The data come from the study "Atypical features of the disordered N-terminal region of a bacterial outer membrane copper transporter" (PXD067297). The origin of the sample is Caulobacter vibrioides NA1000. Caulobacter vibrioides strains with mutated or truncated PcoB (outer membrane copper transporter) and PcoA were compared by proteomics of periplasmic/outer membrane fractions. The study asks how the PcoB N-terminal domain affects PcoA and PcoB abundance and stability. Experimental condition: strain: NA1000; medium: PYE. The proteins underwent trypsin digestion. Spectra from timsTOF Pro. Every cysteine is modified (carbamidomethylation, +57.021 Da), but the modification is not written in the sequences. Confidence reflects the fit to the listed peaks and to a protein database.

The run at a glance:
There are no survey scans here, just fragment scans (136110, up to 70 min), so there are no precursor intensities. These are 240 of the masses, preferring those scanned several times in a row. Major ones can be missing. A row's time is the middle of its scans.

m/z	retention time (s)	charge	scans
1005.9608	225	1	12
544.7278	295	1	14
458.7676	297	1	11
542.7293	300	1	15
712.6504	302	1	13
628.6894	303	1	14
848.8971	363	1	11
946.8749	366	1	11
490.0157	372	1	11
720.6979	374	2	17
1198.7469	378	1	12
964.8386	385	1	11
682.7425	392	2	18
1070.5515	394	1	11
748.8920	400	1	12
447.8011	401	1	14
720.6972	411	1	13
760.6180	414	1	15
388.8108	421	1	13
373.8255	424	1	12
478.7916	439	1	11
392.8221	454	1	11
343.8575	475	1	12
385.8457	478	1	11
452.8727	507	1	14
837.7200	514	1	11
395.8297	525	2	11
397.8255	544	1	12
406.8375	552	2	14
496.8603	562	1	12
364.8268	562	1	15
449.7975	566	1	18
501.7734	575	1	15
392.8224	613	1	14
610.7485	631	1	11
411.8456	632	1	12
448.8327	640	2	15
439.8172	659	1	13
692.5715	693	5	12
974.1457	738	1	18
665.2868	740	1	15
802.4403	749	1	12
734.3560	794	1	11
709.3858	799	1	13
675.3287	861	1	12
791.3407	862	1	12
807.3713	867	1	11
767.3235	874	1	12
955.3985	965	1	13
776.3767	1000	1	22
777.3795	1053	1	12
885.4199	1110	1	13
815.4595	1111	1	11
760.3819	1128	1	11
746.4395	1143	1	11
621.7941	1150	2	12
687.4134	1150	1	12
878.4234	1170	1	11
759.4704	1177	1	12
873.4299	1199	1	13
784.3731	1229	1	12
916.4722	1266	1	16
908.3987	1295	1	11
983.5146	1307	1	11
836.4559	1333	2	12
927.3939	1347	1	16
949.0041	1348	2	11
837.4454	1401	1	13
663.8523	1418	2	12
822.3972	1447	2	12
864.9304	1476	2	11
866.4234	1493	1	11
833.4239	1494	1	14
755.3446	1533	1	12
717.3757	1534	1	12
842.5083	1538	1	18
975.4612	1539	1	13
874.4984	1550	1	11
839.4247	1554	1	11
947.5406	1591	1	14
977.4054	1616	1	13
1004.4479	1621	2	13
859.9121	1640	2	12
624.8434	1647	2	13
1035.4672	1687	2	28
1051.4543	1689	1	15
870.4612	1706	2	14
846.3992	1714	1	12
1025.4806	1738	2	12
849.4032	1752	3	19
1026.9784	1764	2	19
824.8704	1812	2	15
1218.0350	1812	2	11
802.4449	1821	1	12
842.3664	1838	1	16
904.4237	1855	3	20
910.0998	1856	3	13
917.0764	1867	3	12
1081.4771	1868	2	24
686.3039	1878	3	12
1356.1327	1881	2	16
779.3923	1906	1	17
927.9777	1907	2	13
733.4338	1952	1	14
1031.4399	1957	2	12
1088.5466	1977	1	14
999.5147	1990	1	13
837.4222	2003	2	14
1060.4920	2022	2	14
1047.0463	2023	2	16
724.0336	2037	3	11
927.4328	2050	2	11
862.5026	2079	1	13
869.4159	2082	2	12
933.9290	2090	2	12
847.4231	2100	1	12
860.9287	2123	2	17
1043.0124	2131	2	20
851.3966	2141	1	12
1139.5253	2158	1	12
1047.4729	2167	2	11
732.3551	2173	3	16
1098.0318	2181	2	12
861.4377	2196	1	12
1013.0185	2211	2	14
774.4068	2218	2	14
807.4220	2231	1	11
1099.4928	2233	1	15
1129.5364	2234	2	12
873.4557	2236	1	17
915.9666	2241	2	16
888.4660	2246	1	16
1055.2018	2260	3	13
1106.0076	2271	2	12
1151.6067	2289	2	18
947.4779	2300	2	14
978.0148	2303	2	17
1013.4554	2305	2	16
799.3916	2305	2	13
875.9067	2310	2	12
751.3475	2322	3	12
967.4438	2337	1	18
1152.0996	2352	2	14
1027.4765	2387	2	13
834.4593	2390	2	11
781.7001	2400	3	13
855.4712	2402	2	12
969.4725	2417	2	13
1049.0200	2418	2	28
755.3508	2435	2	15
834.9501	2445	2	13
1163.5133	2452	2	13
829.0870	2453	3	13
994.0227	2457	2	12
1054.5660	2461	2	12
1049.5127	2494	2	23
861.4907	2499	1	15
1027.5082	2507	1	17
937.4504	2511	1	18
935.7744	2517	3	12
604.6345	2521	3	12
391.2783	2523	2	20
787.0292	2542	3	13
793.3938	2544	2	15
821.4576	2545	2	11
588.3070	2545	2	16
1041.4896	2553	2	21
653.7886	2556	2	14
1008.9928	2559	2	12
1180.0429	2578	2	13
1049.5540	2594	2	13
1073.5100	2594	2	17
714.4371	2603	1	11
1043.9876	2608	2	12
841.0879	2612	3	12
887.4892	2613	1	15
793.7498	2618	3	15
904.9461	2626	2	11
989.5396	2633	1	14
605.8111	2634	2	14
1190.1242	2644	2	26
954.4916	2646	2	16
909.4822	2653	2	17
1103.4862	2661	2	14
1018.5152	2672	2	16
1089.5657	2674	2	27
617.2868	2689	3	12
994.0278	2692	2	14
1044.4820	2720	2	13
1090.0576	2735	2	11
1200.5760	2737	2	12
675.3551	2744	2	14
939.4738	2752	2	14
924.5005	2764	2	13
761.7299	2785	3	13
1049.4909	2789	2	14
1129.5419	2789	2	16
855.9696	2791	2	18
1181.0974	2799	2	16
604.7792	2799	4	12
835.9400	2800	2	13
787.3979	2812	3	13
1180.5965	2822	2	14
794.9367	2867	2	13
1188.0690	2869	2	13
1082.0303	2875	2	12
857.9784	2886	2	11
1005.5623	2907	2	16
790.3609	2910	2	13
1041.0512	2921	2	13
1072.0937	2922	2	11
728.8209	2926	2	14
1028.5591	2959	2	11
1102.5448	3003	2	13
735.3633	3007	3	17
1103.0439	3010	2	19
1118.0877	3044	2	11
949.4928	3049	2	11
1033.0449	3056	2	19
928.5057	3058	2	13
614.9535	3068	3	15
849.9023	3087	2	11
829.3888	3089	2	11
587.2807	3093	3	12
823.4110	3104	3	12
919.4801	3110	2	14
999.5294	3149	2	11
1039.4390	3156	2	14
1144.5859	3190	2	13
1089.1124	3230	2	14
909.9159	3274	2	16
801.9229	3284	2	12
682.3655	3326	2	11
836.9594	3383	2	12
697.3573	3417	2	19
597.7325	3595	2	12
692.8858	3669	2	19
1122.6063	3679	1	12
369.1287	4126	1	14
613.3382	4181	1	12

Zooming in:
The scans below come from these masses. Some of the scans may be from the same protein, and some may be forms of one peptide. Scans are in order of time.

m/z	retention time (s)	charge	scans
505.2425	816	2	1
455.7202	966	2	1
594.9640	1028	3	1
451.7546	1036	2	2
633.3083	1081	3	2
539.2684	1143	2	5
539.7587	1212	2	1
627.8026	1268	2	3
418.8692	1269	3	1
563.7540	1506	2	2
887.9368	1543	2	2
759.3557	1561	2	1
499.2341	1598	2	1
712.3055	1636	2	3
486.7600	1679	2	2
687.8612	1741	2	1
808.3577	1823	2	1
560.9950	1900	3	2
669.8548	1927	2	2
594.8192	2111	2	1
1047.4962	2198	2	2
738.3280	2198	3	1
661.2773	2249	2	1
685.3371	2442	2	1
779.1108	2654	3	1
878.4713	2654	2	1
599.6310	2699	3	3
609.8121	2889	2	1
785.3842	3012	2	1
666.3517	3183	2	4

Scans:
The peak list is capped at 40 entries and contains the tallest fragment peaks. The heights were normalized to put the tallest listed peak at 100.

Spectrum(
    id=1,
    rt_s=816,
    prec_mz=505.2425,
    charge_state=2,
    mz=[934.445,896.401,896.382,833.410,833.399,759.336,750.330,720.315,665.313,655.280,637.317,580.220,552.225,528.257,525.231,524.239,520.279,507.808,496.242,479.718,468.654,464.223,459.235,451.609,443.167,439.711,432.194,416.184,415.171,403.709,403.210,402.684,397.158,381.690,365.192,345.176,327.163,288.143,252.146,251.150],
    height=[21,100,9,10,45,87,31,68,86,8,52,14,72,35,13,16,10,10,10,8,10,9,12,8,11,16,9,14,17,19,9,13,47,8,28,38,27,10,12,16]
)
Candidate: IHNYHPATG
ID confidence: secure
Assignments:
- 345.176: y4
- 759.336: y7 +NYH
- 896.401: y8 +H
- 251.150: b2 +IH
- 365.192: b3 +N
- 528.257: b4 +Y
- 665.313: b5 +H
- 381.690: b6++ +P
- 833.410: b7 +A
- 934.445: b8 +T
- 327.163: y4-H2O
- 464.223: y5-H2O
- 637.317: a5
- 496.242: prec-H2O++
- 415.171: HNY internal

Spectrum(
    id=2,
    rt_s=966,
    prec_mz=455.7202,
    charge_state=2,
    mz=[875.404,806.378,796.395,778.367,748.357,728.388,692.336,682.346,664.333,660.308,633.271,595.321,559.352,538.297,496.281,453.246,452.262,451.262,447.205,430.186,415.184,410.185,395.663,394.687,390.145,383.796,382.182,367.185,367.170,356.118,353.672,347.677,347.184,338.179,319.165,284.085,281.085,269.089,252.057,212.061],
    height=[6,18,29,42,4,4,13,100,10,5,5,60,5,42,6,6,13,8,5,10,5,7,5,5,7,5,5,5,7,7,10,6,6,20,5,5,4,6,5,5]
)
Candidate: NNSGSLYR
ID confidence: secure
Assignments:
- 338.179: y2 +YR
- 451.262: y3 +L
- 538.297: y4 +S
- 595.321: y5 +G
- 682.346: y6 +S
- 796.395: y7 +N
- 664.333: y6-H2O
- 778.367: y7-H2O
- 212.061: b2-NH3
- 356.118: b4-NH3
- 447.205: prec-NH3++

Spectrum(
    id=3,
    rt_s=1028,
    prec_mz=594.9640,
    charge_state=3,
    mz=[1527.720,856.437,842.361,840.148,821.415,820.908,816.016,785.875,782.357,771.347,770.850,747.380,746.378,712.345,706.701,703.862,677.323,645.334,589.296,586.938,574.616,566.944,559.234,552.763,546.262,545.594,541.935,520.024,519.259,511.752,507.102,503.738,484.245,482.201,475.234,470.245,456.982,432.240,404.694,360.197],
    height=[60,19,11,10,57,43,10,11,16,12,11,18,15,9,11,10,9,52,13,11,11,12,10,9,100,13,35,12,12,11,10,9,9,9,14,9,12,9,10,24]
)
Candidate: AALNNRPNDATVDAQGR
ID confidence: secure
Assignments:
- 360.197: y3 +QGR
- 546.262: y5 +DA
- 645.334: y6 +V
- 746.378: y7 +T
- 1527.720: y14
- 820.908: y15++ +L
- 856.437: y16++ +A
- 484.245: b5
- 519.259: b10++
- 712.345: b14++
- 475.234: b9-NH3++
- 589.296: prec-NH3+++
- 821.415: y15++ isotope

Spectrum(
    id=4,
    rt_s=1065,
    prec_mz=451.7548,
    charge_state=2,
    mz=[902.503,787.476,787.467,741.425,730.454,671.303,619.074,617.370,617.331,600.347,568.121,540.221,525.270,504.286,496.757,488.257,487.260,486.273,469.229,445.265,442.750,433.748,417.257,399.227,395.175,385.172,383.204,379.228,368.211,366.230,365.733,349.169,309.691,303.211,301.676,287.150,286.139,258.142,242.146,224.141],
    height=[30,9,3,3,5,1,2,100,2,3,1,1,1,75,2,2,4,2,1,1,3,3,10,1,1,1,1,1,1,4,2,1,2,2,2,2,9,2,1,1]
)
Candidate: DGLLSNKR
ID confidence: secure
Assignments:
- 303.211: y2 +KR
- 417.257: y3 +N
- 504.286: y4 +S
- 617.370: y5 +L
- 730.454: y6 +L
- 365.733: y6++
- 787.476: y7 +G
- 286.139: b3 +DGL
- 399.227: b4 +L
- 486.273: y4-H2O
- 487.260: y4-NH3
- 600.347: y5-NH3
- 258.142: a3
- 442.750: prec-H2O++
- 902.503: prec

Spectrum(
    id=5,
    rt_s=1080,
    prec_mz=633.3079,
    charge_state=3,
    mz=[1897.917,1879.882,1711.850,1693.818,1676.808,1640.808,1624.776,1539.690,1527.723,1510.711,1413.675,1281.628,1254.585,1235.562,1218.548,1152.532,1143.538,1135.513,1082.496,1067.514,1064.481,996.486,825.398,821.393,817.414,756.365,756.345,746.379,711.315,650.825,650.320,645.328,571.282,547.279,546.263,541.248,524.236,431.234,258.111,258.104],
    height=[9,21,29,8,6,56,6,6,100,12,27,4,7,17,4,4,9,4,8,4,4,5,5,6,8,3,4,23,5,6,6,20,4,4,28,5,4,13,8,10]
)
Against scan 3, this peptide measures about 115.03 Da heavier. The peaks in common include scan 3's y5, y6, y7 and y14.
Candidate: DAALNNRPNDATVDAQGR
ID confidence: secure
Assignments:
- 431.234: y4
- 546.263: y5 +D
- 645.328: y6 +V
- 746.379: y7 +T
- 817.414: y8 +A
- 1143.538: y11 +PND
- 650.320: y12++ +R
- 1413.675: y13 +N
- 1527.723: y14 +N
- 1640.808: y15 +L
- 1711.850: y16 +A
- 571.282: y16+++
- 258.111: b3 +DAA
- 541.248: b10++
- 1152.532: b11 +A
- 1281.628: y12-H2O
- 1510.711: y14-NH3
- 1693.818: y16-H2O
- 1064.481: b10-NH3
- 1135.513: b11-NH3
- 1235.562: b12-H2O
- 1897.917: prec
- 650.825: y12++ isotope

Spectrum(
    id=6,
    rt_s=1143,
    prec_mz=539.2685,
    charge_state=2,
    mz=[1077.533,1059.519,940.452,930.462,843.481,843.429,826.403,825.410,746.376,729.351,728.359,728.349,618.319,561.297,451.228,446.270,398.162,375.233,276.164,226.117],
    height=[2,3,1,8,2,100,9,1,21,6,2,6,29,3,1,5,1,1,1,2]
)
Candidate: FSPQGDAVTR
ID confidence: secure
Assignments:
- 276.164: y2 +TR
- 375.233: y3 +V
- 446.270: y4 +A
- 561.297: y5 +D
- 618.319: y6 +G
- 746.376: y7 +Q
- 843.429: y8 +P
- 930.462: y9 +S
- 728.359: y7-H2O
- 729.351: y7-NH3
- 825.410: y8-H2O
- 826.403: y8-NH3
- 1077.533: prec
- 226.117: PQ internal
- 398.162: PQGD internal

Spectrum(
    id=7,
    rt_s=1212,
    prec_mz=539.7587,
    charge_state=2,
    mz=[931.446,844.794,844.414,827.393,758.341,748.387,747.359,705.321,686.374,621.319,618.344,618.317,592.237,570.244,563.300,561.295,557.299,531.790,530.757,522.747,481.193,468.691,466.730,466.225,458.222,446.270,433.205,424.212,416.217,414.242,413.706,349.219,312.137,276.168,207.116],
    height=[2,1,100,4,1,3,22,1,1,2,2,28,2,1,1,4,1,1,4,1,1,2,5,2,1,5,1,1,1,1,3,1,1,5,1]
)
Compared with scan 6, the neutral mass is about 0.98 Da heavier. The peaks in common include scan 6's y2, y4, y5 and y6. Moved by the same mass: that scan's y7 to 747.359, y8 to 844.414, y9 to 931.446.
Candidate: FSPQ(+0.98)GDAVTR
ID confidence: secure
Assignments:
- 276.168: y2 +TR
- 446.270: y4 +AV
- 561.295: y5 +D
- 618.317: y6 +G
- 747.359: y7 +Q(+0.98)
- 844.414: y8 +P
- 931.446: y9 +S
- 466.225: y9++
- 827.393: y8-NH3
- 413.706: y8-H2O++
- 530.757: prec-H2O++

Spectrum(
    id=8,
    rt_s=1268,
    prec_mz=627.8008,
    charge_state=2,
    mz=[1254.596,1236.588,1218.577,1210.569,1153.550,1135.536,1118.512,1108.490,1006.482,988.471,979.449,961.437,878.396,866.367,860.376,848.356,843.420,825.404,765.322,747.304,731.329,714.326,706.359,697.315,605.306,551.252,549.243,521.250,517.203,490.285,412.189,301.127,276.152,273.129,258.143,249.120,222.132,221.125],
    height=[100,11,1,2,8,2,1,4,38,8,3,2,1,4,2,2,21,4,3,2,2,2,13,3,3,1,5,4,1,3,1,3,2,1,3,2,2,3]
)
Candidate: TFYHTDTLEK
ID confidence: secure
Assignments:
- 276.152: y2 +EK
- 490.285: y4 +TL
- 605.306: y5 +D
- 706.359: y6 +T
- 843.420: y7 +H
- 1006.482: y8 +Y
- 1153.550: y9 +F
- 249.120: b2 +TF
- 412.189: b3 +Y
- 549.243: b4 +H
- 765.322: b6 +TD
- 866.367: b7 +T
- 979.449: b8 +L
- 1108.490: b9 +E
- 258.143: y2-H2O
- 825.404: y7-H2O
- 988.471: y8-H2O
- 1135.536: y9-H2O
- 747.304: b6-H2O
- 848.356: b7-H2O
- 961.437: b8-H2O
- 221.125: a2
- 521.250: a4
- 1254.596: prec
- 301.127: YH internal
- 517.203: YHTD internal

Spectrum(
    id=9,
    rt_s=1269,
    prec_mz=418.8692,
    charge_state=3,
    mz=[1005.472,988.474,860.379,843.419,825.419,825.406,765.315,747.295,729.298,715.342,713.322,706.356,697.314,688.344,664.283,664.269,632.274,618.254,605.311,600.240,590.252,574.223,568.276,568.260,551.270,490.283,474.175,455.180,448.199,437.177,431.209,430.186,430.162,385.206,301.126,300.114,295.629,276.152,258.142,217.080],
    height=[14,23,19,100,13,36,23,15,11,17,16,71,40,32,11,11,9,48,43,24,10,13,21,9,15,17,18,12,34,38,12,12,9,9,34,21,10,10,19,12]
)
Same neutral mass as scan 8, at another charge and at about the same time. The peaks in common include scan 8's b6, y2, y4, y5, y6 and y7.
Candidate: TFYHTDTLEK
ID confidence: secure
Assignments:
- 276.152: y2 +EK
- 490.283: y4 +TL
- 605.311: y5 +D
- 706.356: y6 +T
- 843.419: y7 +H
- 765.315: b6
- 258.142: y2-H2O
- 688.344: y6-H2O
- 825.406: y7-H2O
- 988.474: y8-H2O
- 568.276: y9-H2O++
- 632.274: b5-H2O
- 747.295: b6-H2O
- 217.080: TD internal
- 301.126: YH internal
- 431.209: TDTL internal

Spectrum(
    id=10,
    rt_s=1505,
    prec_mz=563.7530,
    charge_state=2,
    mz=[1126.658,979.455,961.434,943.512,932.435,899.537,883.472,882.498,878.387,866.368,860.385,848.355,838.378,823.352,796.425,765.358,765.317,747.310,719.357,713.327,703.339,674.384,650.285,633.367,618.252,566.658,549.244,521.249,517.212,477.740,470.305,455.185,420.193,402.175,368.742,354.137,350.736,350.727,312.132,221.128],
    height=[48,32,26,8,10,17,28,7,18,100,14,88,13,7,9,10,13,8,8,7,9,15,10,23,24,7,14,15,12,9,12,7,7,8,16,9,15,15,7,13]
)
Against scan 8, the neutral mass is about 128.10 Da lighter. The peaks in common include that scan's b4, b6, b7 and b8. Shifted by that mass: that scan's y8 to 878.387 (y7 here).
Candidate: TFYHTDTLE
ID confidence: secure
Assignments:
- 878.387: y7
- 549.244: b4
- 650.285: b5 +T
- 765.317: b6 +D
- 866.368: b7 +T
- 979.455: b8 +L
- 860.385: y7-H2O
- 747.310: b6-H2O
- 848.355: b7-H2O
- 961.434: b8-H2O
- 221.128: a2
- 521.249: a4
- 402.175: YHT internal
- 455.185: HTDT internal

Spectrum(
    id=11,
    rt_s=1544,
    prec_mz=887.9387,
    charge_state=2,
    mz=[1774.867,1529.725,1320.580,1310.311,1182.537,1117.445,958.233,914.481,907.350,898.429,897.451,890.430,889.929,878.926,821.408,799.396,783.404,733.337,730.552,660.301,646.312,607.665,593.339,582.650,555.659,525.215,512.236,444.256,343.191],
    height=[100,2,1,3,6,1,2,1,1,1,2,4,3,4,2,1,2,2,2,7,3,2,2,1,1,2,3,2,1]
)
Candidate: AALLSHSSFGASDSPTAR
ID confidence: probable
Assignments:
- 444.256: y4
- 646.312: y6 +DS
- 733.337: y7 +S
- 1182.537: y12
- 660.301: y13++ +H
- 593.339: b6
- 914.481: b9 +SSF
- 1529.725: b16
- 878.926: prec-H2O++
- 1774.867: prec

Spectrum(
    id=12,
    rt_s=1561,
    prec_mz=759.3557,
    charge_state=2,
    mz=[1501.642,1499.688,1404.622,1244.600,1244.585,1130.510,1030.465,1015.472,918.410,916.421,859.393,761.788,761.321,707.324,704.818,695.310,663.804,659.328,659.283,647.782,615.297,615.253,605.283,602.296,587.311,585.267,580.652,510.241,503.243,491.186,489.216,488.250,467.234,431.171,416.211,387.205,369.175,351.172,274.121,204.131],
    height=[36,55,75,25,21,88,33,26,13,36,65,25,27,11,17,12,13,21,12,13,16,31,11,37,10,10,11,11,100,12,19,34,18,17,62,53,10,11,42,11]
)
Candidate: ICITNGPCVSPDGK
ID confidence: secure
Assignments:
- 204.131: y2 +GK
- 416.211: y4 +PD
- 503.243: y5 +S
- 859.393: y8 +PCV
- 916.421: y9 +G
- 1030.465: y10 +N
- 1244.600: y12 +IT
- 1404.622: y13 +C
- 274.121: b2 +IC
- 387.205: b3 +I
- 488.250: b4 +T
- 602.296: b5 +N
- 659.328: b6 +G
- 1015.472: b9 +PCV
- 585.267: b5-NH3

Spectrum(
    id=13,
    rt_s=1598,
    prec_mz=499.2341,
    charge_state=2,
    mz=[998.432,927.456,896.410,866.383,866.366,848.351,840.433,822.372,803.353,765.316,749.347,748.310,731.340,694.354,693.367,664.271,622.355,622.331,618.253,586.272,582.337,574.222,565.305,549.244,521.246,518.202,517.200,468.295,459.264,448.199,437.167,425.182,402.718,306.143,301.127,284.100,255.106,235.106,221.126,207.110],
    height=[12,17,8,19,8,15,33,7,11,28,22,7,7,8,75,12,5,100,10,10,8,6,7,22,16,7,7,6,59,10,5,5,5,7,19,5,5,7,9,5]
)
Against scan 10, this peptide measures about 129.04 Da lighter. Shared peaks include scan 10's b4, b6 and b7. Moved by the same mass: that scan's y7 to 749.347 (y6 here).
Candidate: TFYHTDTL
ID confidence: secure
Assignments:
- 749.347: y6
- 896.410: y7 +F
- 549.244: b4
- 765.316: b6 +TD
- 866.366: b7 +T
- 731.340: y6-H2O
- 848.351: b7-H2O
- 221.126: a2
- 521.246: a4
- 448.199: FYH internal
- 517.200: YHTD internal

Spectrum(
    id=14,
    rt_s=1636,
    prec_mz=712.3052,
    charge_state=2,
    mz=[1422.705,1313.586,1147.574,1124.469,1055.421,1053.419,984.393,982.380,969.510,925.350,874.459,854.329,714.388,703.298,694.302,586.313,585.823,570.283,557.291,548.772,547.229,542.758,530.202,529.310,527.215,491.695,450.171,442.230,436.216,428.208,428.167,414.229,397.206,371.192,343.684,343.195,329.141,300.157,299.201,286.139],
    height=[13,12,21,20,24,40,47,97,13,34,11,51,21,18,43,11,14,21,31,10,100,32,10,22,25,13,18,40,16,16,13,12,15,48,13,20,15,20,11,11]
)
Candidate: ADLAAGACFPCDR
ID confidence: secure
Assignments:
- 450.171: y3 +CDR
- 547.229: y4 +P
- 694.302: y5 +F
- 854.329: y6 +C
- 925.350: y7 +A
- 982.380: y8 +G
- 491.695: y8++
- 1053.419: y9 +A
- 527.215: y9++
- 1124.469: y10 +A
- 300.157: b3 +ADL
- 371.192: b4 +A
- 442.230: b5 +A
- 570.283: b7 +GA
- 530.202: y4-NH3
- 343.195: a4
- 703.298: prec-H2O++

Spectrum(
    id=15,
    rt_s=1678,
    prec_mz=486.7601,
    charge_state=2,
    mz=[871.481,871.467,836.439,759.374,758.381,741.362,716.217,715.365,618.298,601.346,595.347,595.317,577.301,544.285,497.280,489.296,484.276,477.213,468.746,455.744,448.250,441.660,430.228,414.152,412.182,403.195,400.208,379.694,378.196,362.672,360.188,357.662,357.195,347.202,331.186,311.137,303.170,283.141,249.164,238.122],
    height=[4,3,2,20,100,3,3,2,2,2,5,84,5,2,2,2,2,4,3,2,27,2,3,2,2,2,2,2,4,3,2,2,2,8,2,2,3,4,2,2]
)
Candidate: TLYFTTAR
ID confidence: secure
Assignments:
- 347.202: y3 +TAR
- 448.250: y4 +T
- 595.317: y5 +F
- 758.381: y6 +Y
- 379.694: y6++
- 871.467: y7 +L
- 360.188: b3-H2O
- 283.141: YF-CO internal
- 311.137: YF internal
- 412.182: YFT internal

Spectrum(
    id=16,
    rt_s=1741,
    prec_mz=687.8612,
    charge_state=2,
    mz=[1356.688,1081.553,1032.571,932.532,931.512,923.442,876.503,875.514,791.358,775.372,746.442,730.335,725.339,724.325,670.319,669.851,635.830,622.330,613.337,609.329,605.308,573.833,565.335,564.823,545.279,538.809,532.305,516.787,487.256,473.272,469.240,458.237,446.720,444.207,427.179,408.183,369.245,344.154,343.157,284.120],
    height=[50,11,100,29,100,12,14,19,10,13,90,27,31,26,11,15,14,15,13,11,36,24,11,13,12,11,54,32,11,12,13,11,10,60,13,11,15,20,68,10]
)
Candidate: NDLTGQTLSLGGAK
ID confidence: probable
Assignments:
- 532.305: y6
- 746.442: y8 +TL
- 931.512: y10 +GQ
- 1032.571: y11 +T
- 516.787: y11++
- 343.157: b3 +NDL
- 444.207: b4 +T
- 730.335: b7 +GQT
- 564.823: y12-NH3++
- 622.330: y13-NH3++
- 427.179: b4-NH3

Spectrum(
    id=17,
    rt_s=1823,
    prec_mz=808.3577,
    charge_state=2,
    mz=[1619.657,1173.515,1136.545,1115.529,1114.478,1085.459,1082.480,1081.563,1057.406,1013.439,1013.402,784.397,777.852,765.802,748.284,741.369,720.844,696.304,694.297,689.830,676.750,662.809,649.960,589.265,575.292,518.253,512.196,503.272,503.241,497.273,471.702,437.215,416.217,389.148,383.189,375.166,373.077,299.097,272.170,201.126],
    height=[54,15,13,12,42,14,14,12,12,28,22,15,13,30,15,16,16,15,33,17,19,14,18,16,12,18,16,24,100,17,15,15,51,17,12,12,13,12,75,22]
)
Candidate: DICITN(-17.03)GPCVSPDGK
ID confidence: outside chance
Assignments:
- 416.217: y4
- 503.241: y5 +S
- 1013.439: y10
- 1114.478: y11 +T
- 694.297: y13++ +CI
- 389.148: b3 +DIC
- 201.126: a2
- 375.166: CIT internal

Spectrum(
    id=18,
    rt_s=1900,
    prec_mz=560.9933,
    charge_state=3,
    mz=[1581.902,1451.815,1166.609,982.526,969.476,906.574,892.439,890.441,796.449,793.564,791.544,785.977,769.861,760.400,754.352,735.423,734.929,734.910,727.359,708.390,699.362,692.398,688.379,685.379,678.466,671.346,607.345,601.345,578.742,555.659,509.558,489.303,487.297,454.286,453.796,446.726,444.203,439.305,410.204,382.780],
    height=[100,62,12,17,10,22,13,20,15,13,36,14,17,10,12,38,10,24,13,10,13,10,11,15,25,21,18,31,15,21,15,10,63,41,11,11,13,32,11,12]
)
Candidate: VLVRPIIDSSNQLAR
ID confidence: secure
Assignments:
- 487.297: y4
- 601.345: y5 +N
- 688.379: y6 +S
- 890.441: y8 +DS
- 685.379: y12++
- 734.910: y13++ +V
- 1581.902: y14 +L
- 678.466: b6
- 791.544: b7 +I
- 906.574: b8 +D
- 453.796: b8++
- 671.346: y6-NH3
- 1451.815: y13-NH3

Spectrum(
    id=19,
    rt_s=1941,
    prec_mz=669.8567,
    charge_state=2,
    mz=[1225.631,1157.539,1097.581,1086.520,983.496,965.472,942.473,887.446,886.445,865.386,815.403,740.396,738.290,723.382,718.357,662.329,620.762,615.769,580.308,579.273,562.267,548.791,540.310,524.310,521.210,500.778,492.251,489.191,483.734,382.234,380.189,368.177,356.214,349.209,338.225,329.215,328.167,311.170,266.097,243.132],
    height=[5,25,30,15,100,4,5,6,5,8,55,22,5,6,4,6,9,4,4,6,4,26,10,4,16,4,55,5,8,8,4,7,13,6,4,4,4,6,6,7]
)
Candidate: IELPAPNVTKPC
ID confidence: secure
Assignments:
- 718.357: y6
- 815.403: y7 +P
- 886.445: y8 +A
- 983.496: y9 +P
- 492.251: y9++
- 548.791: y10++ +L
- 1225.631: y11 +E
- 243.132: b2 +IE
- 356.214: b3 +L
- 524.310: b5 +PA
- 965.472: y9-H2O
- 483.734: y9-NH3++
- 311.170: PNV internal
- 329.215: VTK internal
- 380.189: PAPN internal
- 540.310: PNVTK internal
- 580.308: PAPNVT internal

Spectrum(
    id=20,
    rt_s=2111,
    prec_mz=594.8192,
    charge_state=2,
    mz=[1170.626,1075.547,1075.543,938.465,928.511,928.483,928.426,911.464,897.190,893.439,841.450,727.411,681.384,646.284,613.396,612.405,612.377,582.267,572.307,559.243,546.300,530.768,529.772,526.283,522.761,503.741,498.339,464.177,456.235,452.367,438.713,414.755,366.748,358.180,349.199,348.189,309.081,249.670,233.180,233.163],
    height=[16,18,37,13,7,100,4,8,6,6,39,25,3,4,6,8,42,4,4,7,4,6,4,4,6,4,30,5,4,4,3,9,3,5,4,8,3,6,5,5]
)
Candidate: IFSNDNPLLR
ID confidence: secure
Assignments:
- 498.339: y4
- 612.377: y5 +N
- 727.411: y6 +D
- 841.450: y7 +N
- 928.483: y8 +S
- 1075.547: y9 +F
- 348.189: b3 +IFS
- 911.464: y8-NH3
- 456.235: y8-NH3++
- 529.772: y9-NH3++
- 559.243: b5-H2O
- 233.163: a2
- 464.177: FSND internal

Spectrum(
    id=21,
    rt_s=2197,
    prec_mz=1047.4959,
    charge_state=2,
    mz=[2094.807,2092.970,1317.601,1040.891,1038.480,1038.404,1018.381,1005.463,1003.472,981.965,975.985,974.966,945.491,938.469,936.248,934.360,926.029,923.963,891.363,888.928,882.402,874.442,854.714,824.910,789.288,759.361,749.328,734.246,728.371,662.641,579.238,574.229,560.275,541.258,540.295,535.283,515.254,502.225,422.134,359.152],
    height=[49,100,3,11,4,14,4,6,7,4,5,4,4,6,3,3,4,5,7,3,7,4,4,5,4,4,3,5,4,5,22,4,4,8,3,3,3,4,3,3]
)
Candidate: VSDGISSEDIGKFPSENIAE
ID confidence: uncertain
Assignments:
- 759.361: y7
- 359.152: b4
- 1003.472: b10
- 938.469: b18++
- 541.258: b6-H2O
- 1038.480: prec-H2O++

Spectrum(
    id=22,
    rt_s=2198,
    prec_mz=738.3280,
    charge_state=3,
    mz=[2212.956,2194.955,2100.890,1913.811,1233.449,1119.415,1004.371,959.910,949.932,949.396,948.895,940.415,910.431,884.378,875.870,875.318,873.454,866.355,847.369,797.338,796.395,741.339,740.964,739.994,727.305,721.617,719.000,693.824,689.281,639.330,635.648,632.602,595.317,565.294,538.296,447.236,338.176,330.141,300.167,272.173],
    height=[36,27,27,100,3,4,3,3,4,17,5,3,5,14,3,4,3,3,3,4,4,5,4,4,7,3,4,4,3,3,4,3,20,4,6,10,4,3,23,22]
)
Against scan 2, this peptide measures about 1302.54 Da heavier. Recurring here: that scan's y2, y4, y5 and y7.
Candidate: LWFGTMHDGEENNSGSLYR
ID confidence: probable
Assignments:
- 338.176: y2 +YR
- 538.296: y4 +SL
- 595.317: y5 +G
- 796.395: y7 +NS
- 910.431: y8 +N
- 1913.811: y17
- 300.167: b2 +LW
- 447.236: b3 +F
- 948.895: y17-NH3++
- 272.173: a2
- 2212.956: prec

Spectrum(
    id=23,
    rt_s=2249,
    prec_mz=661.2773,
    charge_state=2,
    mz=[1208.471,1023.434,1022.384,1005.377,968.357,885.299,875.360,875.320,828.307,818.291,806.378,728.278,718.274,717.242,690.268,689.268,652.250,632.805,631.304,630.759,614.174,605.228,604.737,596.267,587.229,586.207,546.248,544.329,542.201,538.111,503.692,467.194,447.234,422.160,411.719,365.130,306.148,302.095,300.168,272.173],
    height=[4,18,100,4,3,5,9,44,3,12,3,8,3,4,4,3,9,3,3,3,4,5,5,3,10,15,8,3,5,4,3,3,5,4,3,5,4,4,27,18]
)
Against scan 22, this peptide measures about 891.42 Da lighter. The peaks in common include scan 22's b2 and b3. Shifted by that mass: that scan's y17 to 1022.384 (y9 here).
Candidate: LWFGTMHDGEE
ID confidence: secure
Assignments:
- 586.207: y5
- 717.242: y6 +M
- 818.291: y7 +T
- 875.320: y8 +G
- 1022.384: y9 +F
- 1208.471: y10 +W
- 604.737: y10++
- 300.168: b2 +LW
- 447.234: b3 +F
- 272.173: a2
- 302.095: DGE internal

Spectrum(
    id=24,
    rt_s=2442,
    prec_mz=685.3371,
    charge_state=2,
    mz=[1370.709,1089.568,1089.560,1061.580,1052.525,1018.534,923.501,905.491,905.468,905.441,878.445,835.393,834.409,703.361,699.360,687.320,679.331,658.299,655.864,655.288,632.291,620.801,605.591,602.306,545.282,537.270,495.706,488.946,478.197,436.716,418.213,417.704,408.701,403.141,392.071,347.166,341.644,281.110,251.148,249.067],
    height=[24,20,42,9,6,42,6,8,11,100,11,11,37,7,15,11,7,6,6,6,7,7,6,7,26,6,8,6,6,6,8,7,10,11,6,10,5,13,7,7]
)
Candidate: RFDTVTNALAFD
ID confidence: favoured
Assignments:
- 281.110: y2 +FD
- 834.409: b7
- 417.704: b7++
- 905.441: b8 +A
- 1018.534: b9 +L
- 1089.568: b10 +A
- 545.282: b10++
- 632.291: y6-H2O
- 408.701: b7-H2O++

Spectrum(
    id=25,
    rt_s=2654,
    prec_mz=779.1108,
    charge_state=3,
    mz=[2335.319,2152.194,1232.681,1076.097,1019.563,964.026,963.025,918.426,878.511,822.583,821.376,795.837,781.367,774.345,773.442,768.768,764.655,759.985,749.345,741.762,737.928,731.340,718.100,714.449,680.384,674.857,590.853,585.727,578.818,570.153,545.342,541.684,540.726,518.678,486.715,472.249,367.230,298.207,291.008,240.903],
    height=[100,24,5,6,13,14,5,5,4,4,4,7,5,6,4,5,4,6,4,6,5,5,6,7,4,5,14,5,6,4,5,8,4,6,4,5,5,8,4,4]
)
Candidate: LALIGDAAHGVHPIAGQGLNLGLK
ID confidence: uncertain
Assignments:
- 714.449: y7
- 590.853: y12++
- 963.025: y20++
- 1019.563: y21++ +I
- 1076.097: y22++ +L
- 298.207: b3 +LAL
- 773.442: prec-NH3+++
- 2335.319: prec

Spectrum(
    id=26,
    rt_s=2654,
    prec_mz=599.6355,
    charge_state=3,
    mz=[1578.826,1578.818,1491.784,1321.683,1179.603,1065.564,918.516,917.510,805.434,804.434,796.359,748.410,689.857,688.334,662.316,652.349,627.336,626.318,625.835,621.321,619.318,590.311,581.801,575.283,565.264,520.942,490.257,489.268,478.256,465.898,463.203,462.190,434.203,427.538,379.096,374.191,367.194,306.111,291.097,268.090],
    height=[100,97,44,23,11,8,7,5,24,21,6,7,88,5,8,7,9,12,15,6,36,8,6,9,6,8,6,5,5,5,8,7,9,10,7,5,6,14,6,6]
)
Candidate: SMSLGAADFIGKPFEAR
ID confidence: secure
Assignments:
- 619.318: y5
- 804.434: y7 +GK
- 917.510: y8 +I
- 1179.603: y10 +DF
- 590.311: y10++
- 625.835: y11++ +A
- 1321.683: y12 +A
- 689.857: y13++ +G
- 1491.784: y14 +L
- 1578.826: y15 +S
- 306.111: b3 +SMS
- 581.801: y10-NH3++
- 652.349: y12-H2O++

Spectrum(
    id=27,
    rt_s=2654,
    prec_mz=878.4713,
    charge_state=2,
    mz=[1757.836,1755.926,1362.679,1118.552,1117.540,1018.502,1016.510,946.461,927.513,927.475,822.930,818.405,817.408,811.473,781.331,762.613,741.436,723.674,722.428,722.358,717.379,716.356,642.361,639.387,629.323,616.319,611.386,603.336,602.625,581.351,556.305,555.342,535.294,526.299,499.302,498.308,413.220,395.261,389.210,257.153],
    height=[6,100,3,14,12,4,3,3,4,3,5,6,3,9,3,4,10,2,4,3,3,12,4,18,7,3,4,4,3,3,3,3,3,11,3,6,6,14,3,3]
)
Candidate: IPALMLTAQTSPEDIR
ID confidence: secure
Assignments:
- 629.323: y5
- 716.356: y6 +S
- 817.408: y7 +T
- 1016.510: y9 +AQ
- 1117.540: y10 +T
- 395.261: b4
- 526.299: b5 +M
- 639.387: b6 +L
- 811.473: b8 +TA
- 722.428: b7-H2O
- 498.308: a5
- 1755.926: prec
- 413.220: PALM internal
- 1118.552: y10 isotope

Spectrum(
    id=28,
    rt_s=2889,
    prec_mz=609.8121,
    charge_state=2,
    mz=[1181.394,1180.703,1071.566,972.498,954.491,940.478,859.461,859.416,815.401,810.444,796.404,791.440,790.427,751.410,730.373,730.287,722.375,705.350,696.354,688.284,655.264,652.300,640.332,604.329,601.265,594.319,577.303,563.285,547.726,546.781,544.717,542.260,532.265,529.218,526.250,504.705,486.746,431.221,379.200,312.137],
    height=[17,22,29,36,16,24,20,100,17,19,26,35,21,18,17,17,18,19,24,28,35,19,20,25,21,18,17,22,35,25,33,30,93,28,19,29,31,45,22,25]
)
Candidate: IEGEPLGYLVE
ID confidence: secure
Assignments:
- 790.427: y7
- 526.250: b5
- 696.354: b7 +LG
- 859.416: b8 +Y
- 972.498: b9 +L
- 1071.566: b10 +V
- 954.491: b9-H2O

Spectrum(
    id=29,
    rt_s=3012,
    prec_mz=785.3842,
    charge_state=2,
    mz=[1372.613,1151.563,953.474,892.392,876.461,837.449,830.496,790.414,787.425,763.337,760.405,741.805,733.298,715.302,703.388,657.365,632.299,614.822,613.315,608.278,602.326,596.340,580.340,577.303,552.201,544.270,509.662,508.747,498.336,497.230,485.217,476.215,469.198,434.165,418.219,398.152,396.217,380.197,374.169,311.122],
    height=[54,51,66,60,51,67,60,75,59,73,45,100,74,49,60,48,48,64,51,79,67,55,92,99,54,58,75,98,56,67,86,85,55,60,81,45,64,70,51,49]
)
Candidate: SMSLGAADFIGKPFE
ID confidence: favoured
Assignments:
- 577.303: y5
- 837.449: y7 +FI
- 1151.563: y11
- 476.215: b5
- 374.169: y3-H2O
- 715.302: b8-H2O

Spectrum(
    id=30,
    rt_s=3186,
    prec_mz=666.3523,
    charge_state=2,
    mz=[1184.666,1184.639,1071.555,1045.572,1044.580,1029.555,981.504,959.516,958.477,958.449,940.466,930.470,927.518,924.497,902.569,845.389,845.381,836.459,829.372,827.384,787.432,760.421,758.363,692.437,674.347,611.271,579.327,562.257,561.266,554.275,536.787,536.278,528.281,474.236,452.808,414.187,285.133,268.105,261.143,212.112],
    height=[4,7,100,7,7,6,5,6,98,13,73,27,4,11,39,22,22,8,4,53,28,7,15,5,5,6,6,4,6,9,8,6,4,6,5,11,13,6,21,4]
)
Candidate: FHPATGFSLLLE
ID confidence: secure
Assignments:
- 261.143: y2 +LE
- 285.133: b2 +FH
- 554.275: b5 +PAT
- 758.363: b7 +GF
- 845.389: b8 +S
- 958.477: b9 +L
- 1071.555: b10 +L
- 536.278: b10++
- 1184.639: b11 +L
- 760.421: y7-H2O
- 1029.555: y10-H2O
- 827.384: b8-H2O
- 940.466: b9-H2O
- 561.266: PATGFS internal

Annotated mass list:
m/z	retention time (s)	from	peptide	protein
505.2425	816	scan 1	IHNYHPATG	xylC
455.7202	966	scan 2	NNSGSLYR	xylC
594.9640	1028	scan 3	AALNNRPNDATVDAQGR	xylC
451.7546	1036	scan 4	DGLLSNKR	xylC
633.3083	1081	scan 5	DAALNNRPNDATVDAQGR	xylC
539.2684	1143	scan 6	FSPQGDAVTR	xylC
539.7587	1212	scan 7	FSPQ(+0.98)GDAVTR	xylC
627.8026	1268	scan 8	TFYHTDTLEK	xylC
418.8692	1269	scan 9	TFYHTDTLEK	xylC
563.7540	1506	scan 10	TFYHTDTLE	xylC
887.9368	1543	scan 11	AALLSHSSFGASDSPTAR	NADP-dependent malic enzyme (A0A0H3CCV7)
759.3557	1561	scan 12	ICITNGPCVSPDGK	xylC
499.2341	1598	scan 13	TFYHTDTL	xylC
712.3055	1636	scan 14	ADLAAGACFPCDR	Molybdenum cofactor sulfurase related protein (A0A0H3C6N0)
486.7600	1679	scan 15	TLYFTTAR	xylC
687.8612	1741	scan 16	NDLTGQTLSLGGAK	Molybdenum cofactor sulfurase related protein (A0A0H3C6N0)
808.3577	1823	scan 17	DICITN(-17.03)GPCVSPDGK (only a guess)	xylC, if the peptide is right
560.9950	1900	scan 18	VLVRPIIDSSNQLAR	TonB-dependent receptor (A0A0H3C423)
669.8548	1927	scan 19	IELPAPNVTKPC	xylC
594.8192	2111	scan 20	IFSNDNPLLR	2-polyprenyl-6-methoxyphenol hydroxylase (A0A0H3C4H9)
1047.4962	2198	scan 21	VSDGISSEDIGKFPSENIAE (uncertain)	TonB-dependent receptor (A0A0H3C423), if the peptide is right
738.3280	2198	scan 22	LWFGTMHDGEENNSGSLYR	xylC
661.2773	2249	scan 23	LWFGTMHDGEE	xylC
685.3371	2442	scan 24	RFDTVTNALAFD (uncertain)	2-polyprenyl-6-methoxyphenol hydroxylase (A0A0H3C4H9), if the peptide is right
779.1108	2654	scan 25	LALIGDAAHGVHPIAGQGLNLGLK (uncertain)	2-polyprenyl-6-methoxyphenol hydroxylase (A0A0H3C4H9), if the peptide is right
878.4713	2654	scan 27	IPALMLTAQTSPEDIR	Two-component receiver domain protein (A0A0H3C5W1)
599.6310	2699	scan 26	SMSLGAADFIGKPFEAR	Two-component receiver domain protein (A0A0H3C5W1)
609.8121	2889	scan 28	IEGEPLGYLVE	2-polyprenyl-6-methoxyphenol hydroxylase (A0A0H3C4H9)
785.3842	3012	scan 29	SMSLGAADFIGKPFE (uncertain)	Two-component receiver domain protein (A0A0H3C5W1), if the peptide is right
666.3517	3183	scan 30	FHPATGFSLLLE	xylC

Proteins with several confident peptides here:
- Scans 1, 2, 3, 4, 5, 6, 7, 8, 9, 10, 12, 13, 15, 19, 22, 23 and 30: 15 peptides of D-xylonolactone lactonase (xylC, Q9A9Z1). These scans cover residues 36-44, 78-89, 92-128, 141-164, 174-181, 218-239 and 247-254 of its 289 residues. Scan 17 may belong here too.
- Scans 14 and 16: 2 peptides of Molybdenum cofactor sulfurase related protein (CCNA_00915, A0A0H3C6N0). These scans cover residues 24-36 and 180-193 of its 253 residues.
- Scans 20 and 28: 2 peptides of 2-polyprenyl-6-methoxyphenol hydroxylase (CCNA_00106, A0A0H3C4H9). These scans cover residues 117-127 and 372-381 of its 421 residues. Scans 24 and 25 may belong here too.
- Scans 26 and 27: 2 peptides of Two-component receiver domain protein (CCNA_00625, A0A0H3C5W1). These scans cover residues 78-93 and 95-111 of its 125 residues. Scan 29 may belong here too.